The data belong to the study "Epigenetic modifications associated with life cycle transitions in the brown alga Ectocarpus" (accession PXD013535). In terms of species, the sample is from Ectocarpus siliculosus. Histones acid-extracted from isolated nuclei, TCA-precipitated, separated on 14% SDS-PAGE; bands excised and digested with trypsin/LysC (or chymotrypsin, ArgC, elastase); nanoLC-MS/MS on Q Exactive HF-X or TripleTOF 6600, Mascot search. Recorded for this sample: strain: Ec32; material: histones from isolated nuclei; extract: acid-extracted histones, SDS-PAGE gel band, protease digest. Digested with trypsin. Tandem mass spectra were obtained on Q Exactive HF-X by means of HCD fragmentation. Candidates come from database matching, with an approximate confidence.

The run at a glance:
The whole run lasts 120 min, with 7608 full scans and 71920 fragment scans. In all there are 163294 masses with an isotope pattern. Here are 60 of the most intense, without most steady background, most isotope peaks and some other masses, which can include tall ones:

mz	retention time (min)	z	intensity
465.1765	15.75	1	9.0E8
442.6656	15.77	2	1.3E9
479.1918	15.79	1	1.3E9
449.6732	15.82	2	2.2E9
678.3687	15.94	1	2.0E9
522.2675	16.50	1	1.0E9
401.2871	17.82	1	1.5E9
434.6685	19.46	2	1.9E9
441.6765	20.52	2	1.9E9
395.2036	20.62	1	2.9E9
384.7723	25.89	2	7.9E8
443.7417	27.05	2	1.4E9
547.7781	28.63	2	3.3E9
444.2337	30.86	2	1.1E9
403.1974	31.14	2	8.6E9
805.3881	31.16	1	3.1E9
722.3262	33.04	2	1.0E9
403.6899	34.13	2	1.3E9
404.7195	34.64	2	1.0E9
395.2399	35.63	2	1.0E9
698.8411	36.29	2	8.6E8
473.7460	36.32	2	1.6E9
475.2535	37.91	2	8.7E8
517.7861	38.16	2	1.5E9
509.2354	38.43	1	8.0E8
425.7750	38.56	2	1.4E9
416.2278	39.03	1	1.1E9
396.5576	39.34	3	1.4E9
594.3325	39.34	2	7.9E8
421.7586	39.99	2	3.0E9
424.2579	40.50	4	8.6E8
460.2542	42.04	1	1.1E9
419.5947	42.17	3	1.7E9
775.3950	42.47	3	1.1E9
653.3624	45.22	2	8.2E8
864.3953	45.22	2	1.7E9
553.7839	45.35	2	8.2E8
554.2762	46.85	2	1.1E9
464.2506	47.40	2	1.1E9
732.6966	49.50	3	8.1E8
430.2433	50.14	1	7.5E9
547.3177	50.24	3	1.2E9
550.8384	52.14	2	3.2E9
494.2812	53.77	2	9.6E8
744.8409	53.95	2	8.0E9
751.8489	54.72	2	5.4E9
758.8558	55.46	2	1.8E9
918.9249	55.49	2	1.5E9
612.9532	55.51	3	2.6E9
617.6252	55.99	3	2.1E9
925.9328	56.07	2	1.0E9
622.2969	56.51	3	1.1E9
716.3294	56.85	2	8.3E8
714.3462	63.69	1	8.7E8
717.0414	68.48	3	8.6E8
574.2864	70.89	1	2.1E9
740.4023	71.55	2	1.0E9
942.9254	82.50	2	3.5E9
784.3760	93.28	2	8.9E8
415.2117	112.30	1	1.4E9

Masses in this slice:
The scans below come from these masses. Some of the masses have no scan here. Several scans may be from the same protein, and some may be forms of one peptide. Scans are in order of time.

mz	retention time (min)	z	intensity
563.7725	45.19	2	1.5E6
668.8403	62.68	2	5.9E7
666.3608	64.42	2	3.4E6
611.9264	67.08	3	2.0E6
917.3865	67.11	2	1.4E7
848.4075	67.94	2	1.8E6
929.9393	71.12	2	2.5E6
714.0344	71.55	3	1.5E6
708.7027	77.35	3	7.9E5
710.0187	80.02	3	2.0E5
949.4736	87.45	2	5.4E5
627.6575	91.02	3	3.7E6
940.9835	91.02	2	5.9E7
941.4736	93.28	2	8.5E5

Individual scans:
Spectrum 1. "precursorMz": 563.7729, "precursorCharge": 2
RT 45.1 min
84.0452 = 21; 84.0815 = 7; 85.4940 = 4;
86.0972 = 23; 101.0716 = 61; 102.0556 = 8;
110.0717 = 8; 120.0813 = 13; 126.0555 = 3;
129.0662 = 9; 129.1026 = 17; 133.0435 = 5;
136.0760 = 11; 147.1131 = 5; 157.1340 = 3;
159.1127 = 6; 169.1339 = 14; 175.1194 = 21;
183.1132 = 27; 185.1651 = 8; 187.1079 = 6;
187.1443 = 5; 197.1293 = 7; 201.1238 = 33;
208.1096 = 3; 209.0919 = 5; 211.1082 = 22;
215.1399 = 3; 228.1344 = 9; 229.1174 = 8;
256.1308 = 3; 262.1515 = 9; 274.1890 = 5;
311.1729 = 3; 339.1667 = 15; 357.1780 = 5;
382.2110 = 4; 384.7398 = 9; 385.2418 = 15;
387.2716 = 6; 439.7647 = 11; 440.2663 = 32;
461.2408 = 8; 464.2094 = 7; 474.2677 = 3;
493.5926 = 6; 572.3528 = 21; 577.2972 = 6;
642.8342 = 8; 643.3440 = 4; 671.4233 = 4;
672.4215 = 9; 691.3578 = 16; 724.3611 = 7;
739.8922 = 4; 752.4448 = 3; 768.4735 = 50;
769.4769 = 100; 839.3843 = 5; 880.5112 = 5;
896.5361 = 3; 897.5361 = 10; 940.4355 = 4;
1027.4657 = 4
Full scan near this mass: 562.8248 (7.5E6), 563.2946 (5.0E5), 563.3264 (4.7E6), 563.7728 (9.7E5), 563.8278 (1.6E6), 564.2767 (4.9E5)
Candidate: VSTDFISDSR
Chance of being right: 90%
Protein: Glyceraldehyde-3-phosphate dehydrogenase (GAP, D7FSU9)
Assignments: 86.0972 immonium L/I, 120.0813 immonium F, 159.1127 a2, 175.1194 y1, 187.1079 b2, 262.1515 y2, 464.2094 y4, 577.2972 y5, 724.3611 y6, 839.3843 y7, 940.4355 y8, 1027.4657 y9

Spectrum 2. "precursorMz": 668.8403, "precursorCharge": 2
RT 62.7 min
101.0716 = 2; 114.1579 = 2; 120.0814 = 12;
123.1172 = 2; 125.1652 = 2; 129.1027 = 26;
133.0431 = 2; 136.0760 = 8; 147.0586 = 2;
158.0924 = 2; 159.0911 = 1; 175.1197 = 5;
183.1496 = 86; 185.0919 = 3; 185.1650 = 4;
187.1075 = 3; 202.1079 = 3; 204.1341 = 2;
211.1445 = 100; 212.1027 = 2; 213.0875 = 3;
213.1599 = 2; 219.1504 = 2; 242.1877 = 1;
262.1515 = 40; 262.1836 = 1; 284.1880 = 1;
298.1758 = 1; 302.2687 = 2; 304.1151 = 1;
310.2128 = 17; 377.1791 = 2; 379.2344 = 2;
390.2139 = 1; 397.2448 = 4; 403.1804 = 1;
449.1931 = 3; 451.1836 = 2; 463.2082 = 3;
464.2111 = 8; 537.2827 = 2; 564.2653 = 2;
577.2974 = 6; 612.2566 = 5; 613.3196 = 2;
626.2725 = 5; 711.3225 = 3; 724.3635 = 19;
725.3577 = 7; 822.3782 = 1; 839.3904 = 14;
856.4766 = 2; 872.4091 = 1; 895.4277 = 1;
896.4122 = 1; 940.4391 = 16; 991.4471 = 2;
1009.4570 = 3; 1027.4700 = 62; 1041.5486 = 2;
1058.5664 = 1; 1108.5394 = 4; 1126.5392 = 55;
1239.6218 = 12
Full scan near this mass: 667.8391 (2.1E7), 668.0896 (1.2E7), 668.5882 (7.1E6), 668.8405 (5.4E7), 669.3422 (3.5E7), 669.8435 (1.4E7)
Compared with scan 1, the neutral mass is about 210.13 Da heavier. The peaks in common include that scan's y1, y2, y4, y5, y6, y7, y8 and y9. Shifted by that mass: that scan's b2 to 397.2448 (b4 here).
Candidate: PLVSTDFISDSR
Chance of being right: 99%
Protein: Glyceraldehyde-3-phosphate dehydrogenase (GAP, D7FSU9)
Assignments: 120.0814 immonium F, 158.0924 y1-NH3, 175.1197 y1, 183.1496 a2, 185.1650 internal-LV-CO, 187.1075 internal-VS, 211.1445 b2, 213.1599 internal-LV, 262.1515 y2, 304.1151 internal-STD, 310.2128 b3, 377.1791 y3, 379.2344 b4-H2O, 397.2448 b4, 403.1804 internal-VSTD, 451.1836 internal-STDF, 464.2111 y4, 577.2974 y5, 613.3196 b6, 724.3635 y6, 839.3904 y7, 940.4391 y8, 1009.4570 y9-H2O, 1027.4700 y9, 1126.5392 y10, 1239.6218 y11

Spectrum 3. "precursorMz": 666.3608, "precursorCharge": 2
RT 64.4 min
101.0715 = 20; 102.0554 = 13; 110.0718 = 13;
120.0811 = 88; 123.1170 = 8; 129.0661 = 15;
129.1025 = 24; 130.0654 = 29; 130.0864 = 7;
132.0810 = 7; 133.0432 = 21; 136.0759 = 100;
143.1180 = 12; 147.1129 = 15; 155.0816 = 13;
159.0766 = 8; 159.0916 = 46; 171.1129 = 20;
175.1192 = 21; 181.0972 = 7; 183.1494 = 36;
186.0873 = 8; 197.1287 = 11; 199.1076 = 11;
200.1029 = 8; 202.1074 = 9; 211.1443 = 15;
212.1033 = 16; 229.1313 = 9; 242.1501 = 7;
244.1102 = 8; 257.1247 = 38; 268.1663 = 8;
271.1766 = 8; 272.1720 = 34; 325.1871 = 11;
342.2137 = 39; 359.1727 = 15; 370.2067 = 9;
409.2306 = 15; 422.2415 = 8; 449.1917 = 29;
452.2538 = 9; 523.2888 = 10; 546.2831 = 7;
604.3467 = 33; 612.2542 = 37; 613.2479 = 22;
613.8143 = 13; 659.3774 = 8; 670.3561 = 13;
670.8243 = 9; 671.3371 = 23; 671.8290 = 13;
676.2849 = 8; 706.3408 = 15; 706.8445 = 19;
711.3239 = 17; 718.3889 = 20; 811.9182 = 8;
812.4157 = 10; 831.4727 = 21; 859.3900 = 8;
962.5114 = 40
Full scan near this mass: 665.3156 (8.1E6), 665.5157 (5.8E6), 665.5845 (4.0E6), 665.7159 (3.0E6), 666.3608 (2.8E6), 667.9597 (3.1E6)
Candidate: AGAGIMLNPNFVK
Chance of being right: 99%
Protein: Glyceraldehyde-3-phosphate dehydrogenase (GAP, D7FSU9)
Assignments: 101.0715 a2, 120.0811 immonium F, 129.0661 b2, 129.1025 y1-H2O, 130.0864 y1-NH3, 147.1129 y1, 186.0873 internal-GAG, 200.1029 b3, 229.1313 a4, 242.1501 internal-AGI, 257.1247 b4, 325.1871 internal-LNP, 342.2137 a5, 359.1727 internal-MLN, 370.2067 b5, 604.3467 y5, 718.3889 y6, 831.4727 y7, 962.5114 y8

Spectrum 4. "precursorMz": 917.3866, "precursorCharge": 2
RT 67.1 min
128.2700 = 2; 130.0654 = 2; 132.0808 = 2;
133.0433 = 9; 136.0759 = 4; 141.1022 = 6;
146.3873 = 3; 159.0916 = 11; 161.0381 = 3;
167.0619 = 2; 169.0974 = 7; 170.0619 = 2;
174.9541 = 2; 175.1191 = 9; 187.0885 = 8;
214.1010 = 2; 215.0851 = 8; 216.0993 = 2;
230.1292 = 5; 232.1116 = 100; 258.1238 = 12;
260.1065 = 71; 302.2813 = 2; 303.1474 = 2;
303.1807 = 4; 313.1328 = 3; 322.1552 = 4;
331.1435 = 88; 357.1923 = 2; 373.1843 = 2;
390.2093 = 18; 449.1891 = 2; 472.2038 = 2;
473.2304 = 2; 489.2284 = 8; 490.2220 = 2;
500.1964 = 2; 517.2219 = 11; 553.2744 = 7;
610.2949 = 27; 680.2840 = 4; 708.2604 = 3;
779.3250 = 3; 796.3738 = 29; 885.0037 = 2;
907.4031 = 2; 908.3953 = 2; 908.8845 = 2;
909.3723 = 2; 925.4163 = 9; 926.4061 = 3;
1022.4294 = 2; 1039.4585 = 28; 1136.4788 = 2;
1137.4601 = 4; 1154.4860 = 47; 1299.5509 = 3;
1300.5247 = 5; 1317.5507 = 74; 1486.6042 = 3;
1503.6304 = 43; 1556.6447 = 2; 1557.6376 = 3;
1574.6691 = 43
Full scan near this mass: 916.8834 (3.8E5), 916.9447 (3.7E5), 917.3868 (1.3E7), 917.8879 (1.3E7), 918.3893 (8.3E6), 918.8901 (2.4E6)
Candidate: C[Carbamidomethyl]VAWYDNEWGYSQR
Chance of being right: 99%
Protein: Glyceraldehyde-3-phosphate dehydrogenase (GAP, D7FSU9)
Assignments: 133.0433 a1, 136.0759 immonium Y, 159.0916 immonium W, 175.1191 y1, 216.0993 internal-SQ, 230.1292 internal-AW-CO, 232.1116 a2, 258.1238 internal-AW, 260.1065 b2, 303.1474 a3, 303.1807 y2, 313.1328 b3-H2O, 331.1435 b3, 357.1923 internal-VAW, 373.1843 y3-NH3, 390.2093 y3, 489.2284 a4, 517.2219 b4, 553.2744 y4, 610.2949 y5, 680.2840 b5, 779.3250 y12-NH3++, 796.3738 y6, 907.4031 y7-H2O, 925.4163 y7, 1022.4294 y8-NH3, 1039.4585 y8, 1136.4788 y9-H2O, 1137.4601 y9-NH3, 1154.4860 y9, 1299.5509 y10-H2O, 1300.5247 y10-NH3, 1317.5507 y10, 1486.6042 y11-NH3, 1503.6304 y11, 1556.6447 y12-H2O, 1557.6376 y12-NH3, 1574.6691 y12

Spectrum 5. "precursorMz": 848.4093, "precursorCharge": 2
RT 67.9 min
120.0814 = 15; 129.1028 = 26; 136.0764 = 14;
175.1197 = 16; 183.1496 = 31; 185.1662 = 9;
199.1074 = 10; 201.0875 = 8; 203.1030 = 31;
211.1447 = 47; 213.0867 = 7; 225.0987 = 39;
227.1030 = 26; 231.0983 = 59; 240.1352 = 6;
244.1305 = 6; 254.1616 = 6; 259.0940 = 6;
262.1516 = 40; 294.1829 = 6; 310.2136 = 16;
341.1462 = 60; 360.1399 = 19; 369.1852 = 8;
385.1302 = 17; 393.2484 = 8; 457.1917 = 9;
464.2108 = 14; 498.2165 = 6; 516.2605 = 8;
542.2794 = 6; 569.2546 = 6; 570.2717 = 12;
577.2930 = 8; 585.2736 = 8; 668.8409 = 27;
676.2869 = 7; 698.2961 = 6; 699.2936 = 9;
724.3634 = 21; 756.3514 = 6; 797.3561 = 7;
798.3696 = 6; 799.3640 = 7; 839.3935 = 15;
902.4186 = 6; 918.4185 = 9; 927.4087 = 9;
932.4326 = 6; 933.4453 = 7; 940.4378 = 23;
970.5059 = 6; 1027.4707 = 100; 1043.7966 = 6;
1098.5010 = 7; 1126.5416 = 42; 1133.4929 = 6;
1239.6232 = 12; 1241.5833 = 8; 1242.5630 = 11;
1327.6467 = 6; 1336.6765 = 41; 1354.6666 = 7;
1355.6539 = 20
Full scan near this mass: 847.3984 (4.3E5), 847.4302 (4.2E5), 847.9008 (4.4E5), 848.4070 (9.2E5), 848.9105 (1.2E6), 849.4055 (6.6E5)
Compared with scan 2, this peptide measures about 359.14 Da heavier. Recurring here: that scan's y4, y5, y6, y7, y8, y9, y10 and y11. Shifted by that mass: scan 2's b2 to 570.2717 (b5 here).
Candidate: TEEPLVSTDFISDSR
Chance of being right: 99%
Protein: Glyceraldehyde-3-phosphate dehydrogenase (GAP, D7FSU9)
Assignments: 120.0814 immonium F, 175.1197 y1, 183.1496 internal-PL-CO, 199.1074 internal-EP-CO, 203.1030 a2, 211.1447 internal-PL, 213.0867 b2-H2O, 227.1030 internal-EP, 231.0983 b2, 259.0940 internal-EE, 262.1516 y2, 310.2136 internal-PLV, 360.1399 b3, 457.1917 b4, 464.2108 y4, 542.2794 a5, 570.2717 b5, 577.2930 y5, 668.8409 y12++, 724.3634 y6, 839.3935 y7, 940.4378 y8, 1027.4707 y9, 1126.5416 y10, 1239.6232 y11, 1336.6765 y12

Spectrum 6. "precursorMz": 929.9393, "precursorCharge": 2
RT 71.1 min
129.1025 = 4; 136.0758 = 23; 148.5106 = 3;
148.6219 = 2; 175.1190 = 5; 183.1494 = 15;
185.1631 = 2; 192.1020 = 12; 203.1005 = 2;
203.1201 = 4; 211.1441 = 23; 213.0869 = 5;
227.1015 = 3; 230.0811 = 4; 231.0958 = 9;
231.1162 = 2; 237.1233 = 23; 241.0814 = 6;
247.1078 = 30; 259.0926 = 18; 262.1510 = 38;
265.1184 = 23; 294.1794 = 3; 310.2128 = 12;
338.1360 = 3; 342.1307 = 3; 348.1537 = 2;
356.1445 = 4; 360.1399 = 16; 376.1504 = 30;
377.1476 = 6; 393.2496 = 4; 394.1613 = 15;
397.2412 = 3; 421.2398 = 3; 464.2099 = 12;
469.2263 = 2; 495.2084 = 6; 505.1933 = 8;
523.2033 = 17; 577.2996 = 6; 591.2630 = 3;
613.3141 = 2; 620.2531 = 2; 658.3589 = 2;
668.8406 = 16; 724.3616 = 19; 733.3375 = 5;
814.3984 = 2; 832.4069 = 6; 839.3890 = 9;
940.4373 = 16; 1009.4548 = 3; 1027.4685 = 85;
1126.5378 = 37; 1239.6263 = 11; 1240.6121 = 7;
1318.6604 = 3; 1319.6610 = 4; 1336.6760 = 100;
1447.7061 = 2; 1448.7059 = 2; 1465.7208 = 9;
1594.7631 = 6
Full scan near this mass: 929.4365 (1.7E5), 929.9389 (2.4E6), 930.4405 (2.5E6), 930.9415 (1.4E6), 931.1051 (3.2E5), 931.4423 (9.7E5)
Relative to scan 5, this peptide measures about 163.06 Da heavier. The peaks in common include that scan's y6, y7, y8, y9, y10, y11, y12 and y12++. Shifted by that mass: scan 5's b2 to 394.1613 (b3 here), b3 to 523.2033 (b4 here), b4 to 620.2531 (b5 here), b5 to 733.3375 (b6 here).
Candidate: YTEEPLVSTDFISDSR
Chance of being right: 99%
Protein: Glyceraldehyde-3-phosphate dehydrogenase (GAP, D7FSU9)
Assignments: 136.0758 immonium Y, 175.1190 y1, 183.1494 internal-PL-CO, 203.1005 internal-TE-CO, 211.1441 internal-PL, 213.0869 internal-TE-H2O, 227.1015 internal-EP, 231.0958 internal-TE, 237.1233 a2, 241.0814 internal-EE-H2O, 247.1078 b2-H2O, 259.0926 internal-EE, 262.1510 y2, 265.1184 b2, 310.2128 internal-PLV, 338.1360 internal-EEP-H2O, 342.1307 internal-TEE-H2O, 356.1445 internal-EEP, 360.1399 internal-TEE, 376.1504 b3-H2O, 394.1613 b3, 397.2412 internal-PLVS, 464.2099 y4, 469.2263 internal-EEPL, 495.2084 a4, 505.1933 b4-H2O, 523.2033 b4, 577.2996 y5, 620.2531 b5, 668.8406 y12++, 724.3616 y6, 733.3375 b6, 814.3984 b7-H2O, 832.4069 b7, 839.3890 y7, 940.4373 y8, 1009.4548 y9-H2O, 1027.4685 y9, 1126.5378 y10, 1239.6263 y11, 1318.6604 y12-H2O, 1319.6610 y12-H2O isotope, 1336.6760 y12, 1447.7061 y13-H2O, 1448.7059 y13-H2O isotope, 1465.7208 y13, 1594.7631 y14

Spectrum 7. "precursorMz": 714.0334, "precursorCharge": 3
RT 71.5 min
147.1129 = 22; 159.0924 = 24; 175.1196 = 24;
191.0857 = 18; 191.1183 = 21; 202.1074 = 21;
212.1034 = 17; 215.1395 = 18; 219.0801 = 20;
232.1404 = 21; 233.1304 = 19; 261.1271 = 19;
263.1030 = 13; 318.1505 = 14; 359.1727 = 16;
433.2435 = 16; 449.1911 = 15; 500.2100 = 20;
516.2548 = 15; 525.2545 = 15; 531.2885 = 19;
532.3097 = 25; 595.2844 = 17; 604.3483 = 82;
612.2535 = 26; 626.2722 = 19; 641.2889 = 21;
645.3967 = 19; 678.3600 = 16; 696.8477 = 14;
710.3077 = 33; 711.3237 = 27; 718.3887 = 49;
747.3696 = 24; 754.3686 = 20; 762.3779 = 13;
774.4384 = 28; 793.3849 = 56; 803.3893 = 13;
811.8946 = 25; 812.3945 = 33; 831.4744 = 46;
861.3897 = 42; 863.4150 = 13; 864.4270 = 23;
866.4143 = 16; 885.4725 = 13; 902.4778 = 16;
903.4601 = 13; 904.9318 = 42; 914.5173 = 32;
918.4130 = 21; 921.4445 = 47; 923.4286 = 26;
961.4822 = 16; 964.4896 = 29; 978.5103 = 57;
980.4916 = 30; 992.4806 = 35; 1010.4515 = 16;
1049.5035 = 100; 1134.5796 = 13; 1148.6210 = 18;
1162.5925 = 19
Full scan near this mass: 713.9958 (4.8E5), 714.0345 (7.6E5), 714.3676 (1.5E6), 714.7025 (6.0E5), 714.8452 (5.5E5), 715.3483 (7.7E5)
Relative to scan 3, the neutral mass is about 808.37 Da heavier. Shared peaks include that scan's y1, y5, y6 and y7.
Candidate: SRSSIFDAGAGIM[Oxidation]LNPNFVK
Chance of being right: 99%
Protein: Glyceraldehyde-3-phosphate dehydrogenase (GAP, D7FSU9)
Assignments: 147.1129 y1, 318.1505 internal-GIM[Oxidation], 359.1727 internal-PNF, 516.2548 b11-H2O++, 525.2545 b11++, 531.2885 b5, 604.3483 y5, 678.3600 b6, 718.3887 y6, 793.3849 b7, 831.4744 y7, 864.4270 b8, 914.5173 y8-CH4SO, 921.4445 b9, 961.4822 y8-NH3, 964.4896 a10, 978.5103 y8, 992.4806 b10, 1049.5035 b11, 1148.6210 y10, 1162.5925 b12

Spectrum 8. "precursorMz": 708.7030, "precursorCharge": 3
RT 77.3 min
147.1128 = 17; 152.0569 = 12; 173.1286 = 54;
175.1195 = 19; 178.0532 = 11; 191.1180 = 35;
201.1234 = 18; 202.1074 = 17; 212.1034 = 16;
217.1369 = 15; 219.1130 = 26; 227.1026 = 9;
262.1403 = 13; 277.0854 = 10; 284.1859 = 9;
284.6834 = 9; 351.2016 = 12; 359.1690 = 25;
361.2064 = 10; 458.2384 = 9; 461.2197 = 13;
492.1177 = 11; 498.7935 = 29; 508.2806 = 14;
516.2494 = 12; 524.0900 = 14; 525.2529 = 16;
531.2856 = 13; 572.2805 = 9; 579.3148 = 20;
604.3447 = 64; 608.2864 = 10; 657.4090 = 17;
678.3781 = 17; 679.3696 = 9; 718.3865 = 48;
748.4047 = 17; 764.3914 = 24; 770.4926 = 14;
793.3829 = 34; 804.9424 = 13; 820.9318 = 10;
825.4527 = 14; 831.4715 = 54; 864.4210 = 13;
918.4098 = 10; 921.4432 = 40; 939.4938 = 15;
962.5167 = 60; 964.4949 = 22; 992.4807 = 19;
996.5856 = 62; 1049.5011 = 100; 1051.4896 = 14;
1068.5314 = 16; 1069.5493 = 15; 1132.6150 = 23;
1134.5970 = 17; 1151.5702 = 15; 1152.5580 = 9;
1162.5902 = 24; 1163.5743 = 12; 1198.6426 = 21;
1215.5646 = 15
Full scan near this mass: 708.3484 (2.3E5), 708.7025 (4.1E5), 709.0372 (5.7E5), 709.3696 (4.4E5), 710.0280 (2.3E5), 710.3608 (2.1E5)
Relative to scan 7, this peptide measures about 15.99 Da lighter. Recurring here: scan 7's b10, b11, b11++, b12, y1, y5, y6 and y7. Moved by the same mass: scan 7's y8 to 962.5167, y10 to 1132.6150.
Candidate: SRSSIFDAGAGIMLNPNFVK
Chance of being right: 99%
Protein: Glyceraldehyde-3-phosphate dehydrogenase (GAP, D7FSU9)
Assignments: 147.1128 y1, 173.1286 internal-SI-CO, 201.1234 internal-SI, 212.1034 internal-NP, 359.1690 internal-PNF, 458.2384 internal-PNFV, 461.2197 b9++, 516.2494 b11-H2O++, 525.2529 b11++, 531.2856 b5, 604.3447 y5, 718.3865 y6, 793.3829 b7, 831.4715 y7, 864.4210 b8, 921.4432 b9, 962.5167 y8, 992.4807 b10, 1049.5011 b11, 1132.6150 y10, 1162.5902 b12

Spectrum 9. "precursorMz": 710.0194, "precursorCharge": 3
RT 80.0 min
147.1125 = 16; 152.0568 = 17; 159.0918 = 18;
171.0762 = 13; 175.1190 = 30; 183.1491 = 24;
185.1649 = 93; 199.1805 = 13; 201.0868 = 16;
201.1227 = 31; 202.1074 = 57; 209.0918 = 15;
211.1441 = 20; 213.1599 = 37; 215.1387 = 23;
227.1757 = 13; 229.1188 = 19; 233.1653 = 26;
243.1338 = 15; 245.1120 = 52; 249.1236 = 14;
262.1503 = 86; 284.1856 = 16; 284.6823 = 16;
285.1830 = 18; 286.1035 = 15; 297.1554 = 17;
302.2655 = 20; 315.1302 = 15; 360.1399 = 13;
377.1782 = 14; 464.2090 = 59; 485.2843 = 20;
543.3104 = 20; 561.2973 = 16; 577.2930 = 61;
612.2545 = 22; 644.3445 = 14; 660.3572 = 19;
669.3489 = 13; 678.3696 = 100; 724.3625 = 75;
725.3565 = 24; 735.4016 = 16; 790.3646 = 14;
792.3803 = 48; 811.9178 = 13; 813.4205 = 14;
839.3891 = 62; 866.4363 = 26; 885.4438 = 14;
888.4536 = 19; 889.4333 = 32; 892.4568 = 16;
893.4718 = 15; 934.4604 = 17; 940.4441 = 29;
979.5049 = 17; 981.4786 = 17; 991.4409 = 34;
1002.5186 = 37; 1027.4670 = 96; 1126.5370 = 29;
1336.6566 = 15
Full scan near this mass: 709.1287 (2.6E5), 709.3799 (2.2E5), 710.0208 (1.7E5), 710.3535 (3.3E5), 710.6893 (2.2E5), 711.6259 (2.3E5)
Relative to scan 6, the neutral mass is about 269.17 Da heavier. Recurring here: scan 6's y4, y5, y6, y7, y8, y9, y10 and y12. Moved by the same mass: scan 6's b4 to 792.3803 (b7 here), b5 to 889.4333 (b8 here), b6 to 1002.5186 (b9 here).
Candidate: VIGYTEEPLVSTDFISDSR
Chance of being right: 99%
Protein: Glyceraldehyde-3-phosphate dehydrogenase (GAP, D7FSU9)
Assignments: 175.1190 y1, 183.1491 internal-PL-CO, 185.1649 a2, 201.1227 internal-IS, 211.1441 internal-PL, 213.1599 b2, 262.1503 y2, 360.1399 internal-TEE, 377.1782 y3, 464.2090 y4, 577.2930 y5, 724.3625 y6, 792.3803 b7, 839.3891 y7, 889.4333 b8, 940.4441 y8, 1002.5186 b9, 1027.4670 y9, 1126.5370 y10, 1336.6566 y12

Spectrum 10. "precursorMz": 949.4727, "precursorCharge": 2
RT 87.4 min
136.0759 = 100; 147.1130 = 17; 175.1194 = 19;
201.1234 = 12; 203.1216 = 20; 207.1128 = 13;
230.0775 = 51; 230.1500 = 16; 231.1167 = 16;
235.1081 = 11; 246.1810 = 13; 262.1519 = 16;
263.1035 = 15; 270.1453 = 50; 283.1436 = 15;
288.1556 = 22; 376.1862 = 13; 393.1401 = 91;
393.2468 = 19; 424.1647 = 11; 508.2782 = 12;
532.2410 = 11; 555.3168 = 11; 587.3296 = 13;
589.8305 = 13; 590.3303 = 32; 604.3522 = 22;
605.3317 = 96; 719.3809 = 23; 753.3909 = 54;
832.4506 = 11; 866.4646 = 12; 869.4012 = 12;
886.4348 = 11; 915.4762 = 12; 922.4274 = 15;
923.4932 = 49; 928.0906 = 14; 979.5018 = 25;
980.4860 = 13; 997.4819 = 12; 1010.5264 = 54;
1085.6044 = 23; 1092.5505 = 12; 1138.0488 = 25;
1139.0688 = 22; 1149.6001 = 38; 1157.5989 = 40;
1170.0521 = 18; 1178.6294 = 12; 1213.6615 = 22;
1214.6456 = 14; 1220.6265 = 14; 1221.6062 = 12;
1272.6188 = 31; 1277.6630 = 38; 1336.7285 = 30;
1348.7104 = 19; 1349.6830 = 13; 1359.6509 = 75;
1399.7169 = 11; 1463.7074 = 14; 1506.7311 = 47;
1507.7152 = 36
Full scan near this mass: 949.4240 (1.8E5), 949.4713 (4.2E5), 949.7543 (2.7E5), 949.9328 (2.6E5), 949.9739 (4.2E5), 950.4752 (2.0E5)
Candidate: SSIFDAGAGIM[Oxidation]LNPN[Deamidated]FVK
Chance of being right: 98%
Protein: Glyceraldehyde-3-phosphate dehydrogenase (GAP, D7FSU9)
Assignments: 147.1130 y1, 246.1810 y2, 270.1453 b3-H2O, 288.1556 b3, 376.1862 internal-IFD, 393.2468 y3, 508.2782 y4, 532.2410 b5-H2O, 605.3317 y5, 719.3809 y6, 832.4506 y7, 979.5018 y8, 1085.6044 y10-CH4SO, 1149.6001 y10, 1213.6615 y12-CH4SO, 1220.6265 y11, 1277.6630 y12, 1348.7104 y13, 1399.7169 y14-CH4SO, 1463.7074 y14

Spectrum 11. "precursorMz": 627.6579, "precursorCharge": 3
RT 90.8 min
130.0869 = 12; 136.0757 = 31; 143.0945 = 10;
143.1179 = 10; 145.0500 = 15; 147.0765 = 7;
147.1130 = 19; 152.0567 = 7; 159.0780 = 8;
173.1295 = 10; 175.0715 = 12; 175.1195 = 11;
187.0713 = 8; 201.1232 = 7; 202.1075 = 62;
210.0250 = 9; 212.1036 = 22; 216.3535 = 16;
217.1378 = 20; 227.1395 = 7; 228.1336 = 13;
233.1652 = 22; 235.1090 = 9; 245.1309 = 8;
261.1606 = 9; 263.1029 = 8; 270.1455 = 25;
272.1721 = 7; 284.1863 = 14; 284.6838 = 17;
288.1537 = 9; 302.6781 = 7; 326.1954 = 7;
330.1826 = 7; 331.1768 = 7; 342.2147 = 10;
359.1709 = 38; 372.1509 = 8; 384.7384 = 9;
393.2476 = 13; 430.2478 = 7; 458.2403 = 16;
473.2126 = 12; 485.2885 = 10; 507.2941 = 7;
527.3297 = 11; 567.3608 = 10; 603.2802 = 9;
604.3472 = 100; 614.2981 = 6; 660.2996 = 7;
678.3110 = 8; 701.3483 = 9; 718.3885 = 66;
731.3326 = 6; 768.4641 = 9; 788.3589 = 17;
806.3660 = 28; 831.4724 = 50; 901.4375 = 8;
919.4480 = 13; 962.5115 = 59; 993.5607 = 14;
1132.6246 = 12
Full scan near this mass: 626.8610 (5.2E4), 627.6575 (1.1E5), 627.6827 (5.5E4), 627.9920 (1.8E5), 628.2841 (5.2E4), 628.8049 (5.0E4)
Relative to scan 8, the neutral mass is about 243.14 Da lighter. Shared peaks include that scan's y1, y5, y6, y7, y8 and y10. Shifted by that mass: that scan's b5 to 288.1537 (b3 here), b9 to 678.3110 (b7 here), b11 to 806.3660 (b9 here), b12 to 919.4480 (b10 here).
Candidate: SSIFDAGAGIMLNPNFVK
Chance of being right: 99%
Protein: Glyceraldehyde-3-phosphate dehydrogenase (GAP, D7FSU9)
Assignments: 130.0869 y1-NH3, 147.0765 a2, 147.1130 y1, 159.0780 internal-DA-CO, 173.1295 internal-SI-CO, 175.0715 b2, 187.0713 internal-DA, 201.1232 internal-SI, 212.1036 internal-NP, 217.1378 internal-IM-CO, 228.1336 internal-LN, 233.1652 internal-IF-CO, 235.1090 internal-FD-CO, 245.1309 internal-IM, 261.1606 internal-IF, 263.1029 internal-FD, 270.1455 b3-H2O, 288.1537 b3, 302.6781 y5++, 359.1709 internal-PNF, 393.2476 y3, 458.2403 internal-PNFV, 473.2126 internal-NPNF, 507.2941 y4, 603.2802 b6-H2O, 604.3472 y5, 660.2996 b7-H2O, 678.3110 b7, 718.3885 y6, 731.3326 b8-H2O, 788.3589 b9-H2O, 806.3660 b9, 831.4724 y7, 901.4375 b10-H2O, 919.4480 b10, 962.5115 y8, 1132.6246 y10

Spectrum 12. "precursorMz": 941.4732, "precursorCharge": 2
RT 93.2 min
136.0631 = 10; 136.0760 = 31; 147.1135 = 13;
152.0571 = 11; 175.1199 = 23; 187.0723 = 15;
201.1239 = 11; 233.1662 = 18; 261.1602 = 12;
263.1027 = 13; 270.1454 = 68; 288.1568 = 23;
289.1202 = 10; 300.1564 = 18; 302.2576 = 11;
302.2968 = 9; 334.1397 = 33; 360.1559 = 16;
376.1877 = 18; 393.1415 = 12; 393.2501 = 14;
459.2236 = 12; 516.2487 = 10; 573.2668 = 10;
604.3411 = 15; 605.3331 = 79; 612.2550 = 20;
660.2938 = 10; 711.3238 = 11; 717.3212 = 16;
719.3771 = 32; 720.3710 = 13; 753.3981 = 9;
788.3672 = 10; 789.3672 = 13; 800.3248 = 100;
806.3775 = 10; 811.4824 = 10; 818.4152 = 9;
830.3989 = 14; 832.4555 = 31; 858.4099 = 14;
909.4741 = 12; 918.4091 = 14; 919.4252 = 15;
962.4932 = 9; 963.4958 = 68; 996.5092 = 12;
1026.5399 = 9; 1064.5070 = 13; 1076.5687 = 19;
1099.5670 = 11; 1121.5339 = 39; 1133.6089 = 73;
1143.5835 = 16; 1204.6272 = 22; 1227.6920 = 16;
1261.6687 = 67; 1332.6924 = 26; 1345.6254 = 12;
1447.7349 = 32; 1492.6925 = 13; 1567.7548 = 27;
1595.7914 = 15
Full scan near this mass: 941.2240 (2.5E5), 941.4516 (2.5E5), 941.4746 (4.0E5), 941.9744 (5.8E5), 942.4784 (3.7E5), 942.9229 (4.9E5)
Relative to scan 11, this peptide measures about 0.98 Da heavier. Shared peaks include scan 11's b3, b9, y1 and y3. Shifted by that mass: that scan's y5 to 605.3331, y6 to 719.3771, y7 to 832.4555, y8 to 963.4958, y10 to 1133.6089.
Candidate: SSIFDAGAGIMLNPN[Deamidated]FVK
Chance of being right: 95%
Protein: Glyceraldehyde-3-phosphate dehydrogenase (GAP, D7FSU9)
Assignments: 147.1135 y1, 187.0723 internal-DA, 201.1239 internal-SI, 233.1662 internal-IF-CO, 261.1602 internal-IF, 263.1027 internal-FD, 270.1454 b3-H2O, 288.1568 b3, 334.1397 internal-FDA, 360.1559 internal-PN[Deamidated]F, 376.1877 internal-IFD, 393.2501 y3, 459.2236 internal-PN[Deamidated]FV, 605.3331 y5, 660.2938 b7-H2O, 719.3771 y6, 788.3672 b9-H2O, 806.3775 b9, 832.4555 y7, 963.4958 y8, 1076.5687 y9, 1133.6089 y10, 1204.6272 y11, 1261.6687 y12, 1332.6924 y13, 1447.7349 y14

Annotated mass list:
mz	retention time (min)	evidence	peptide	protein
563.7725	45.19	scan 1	VSTDFISDSR	GAP
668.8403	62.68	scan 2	PLVSTDFISDSR	GAP
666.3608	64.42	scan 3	AGAGIMLNPNFVK	GAP
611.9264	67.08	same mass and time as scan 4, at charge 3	C[Carbamidomethyl]VAWYDNEWGYSQR	GAP
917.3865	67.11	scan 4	C[Carbamidomethyl]VAWYDNEWGYSQR	GAP
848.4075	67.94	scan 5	TEEPLVSTDFISDSR	GAP
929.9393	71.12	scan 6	YTEEPLVSTDFISDSR	GAP
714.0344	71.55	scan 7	SRSSIFDAGAGIM[Oxidation]LNPNFVK	GAP
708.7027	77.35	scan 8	SRSSIFDAGAGIMLNPNFVK	GAP
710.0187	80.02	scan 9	VIGYTEEPLVSTDFISDSR	GAP
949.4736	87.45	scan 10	SSIFDAGAGIM[Oxidation]LNPN[Deamidated]FVK	GAP
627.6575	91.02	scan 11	SSIFDAGAGIMLNPNFVK	GAP
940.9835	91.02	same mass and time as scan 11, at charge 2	SSIFDAGAGIMLNPNFVK	GAP
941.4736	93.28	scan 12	SSIFDAGAGIMLNPN[Deamidated]FVK	GAP

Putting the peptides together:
- Scans 1, 2, 3, 4, 5, 6, 7, 8, 9, 10, 11 and 12: 9 peptides of Glyceraldehyde-3-phosphate dehydrogenase (GAP, D7FSU9). These scans cover residues 316-366 of its 385 residues.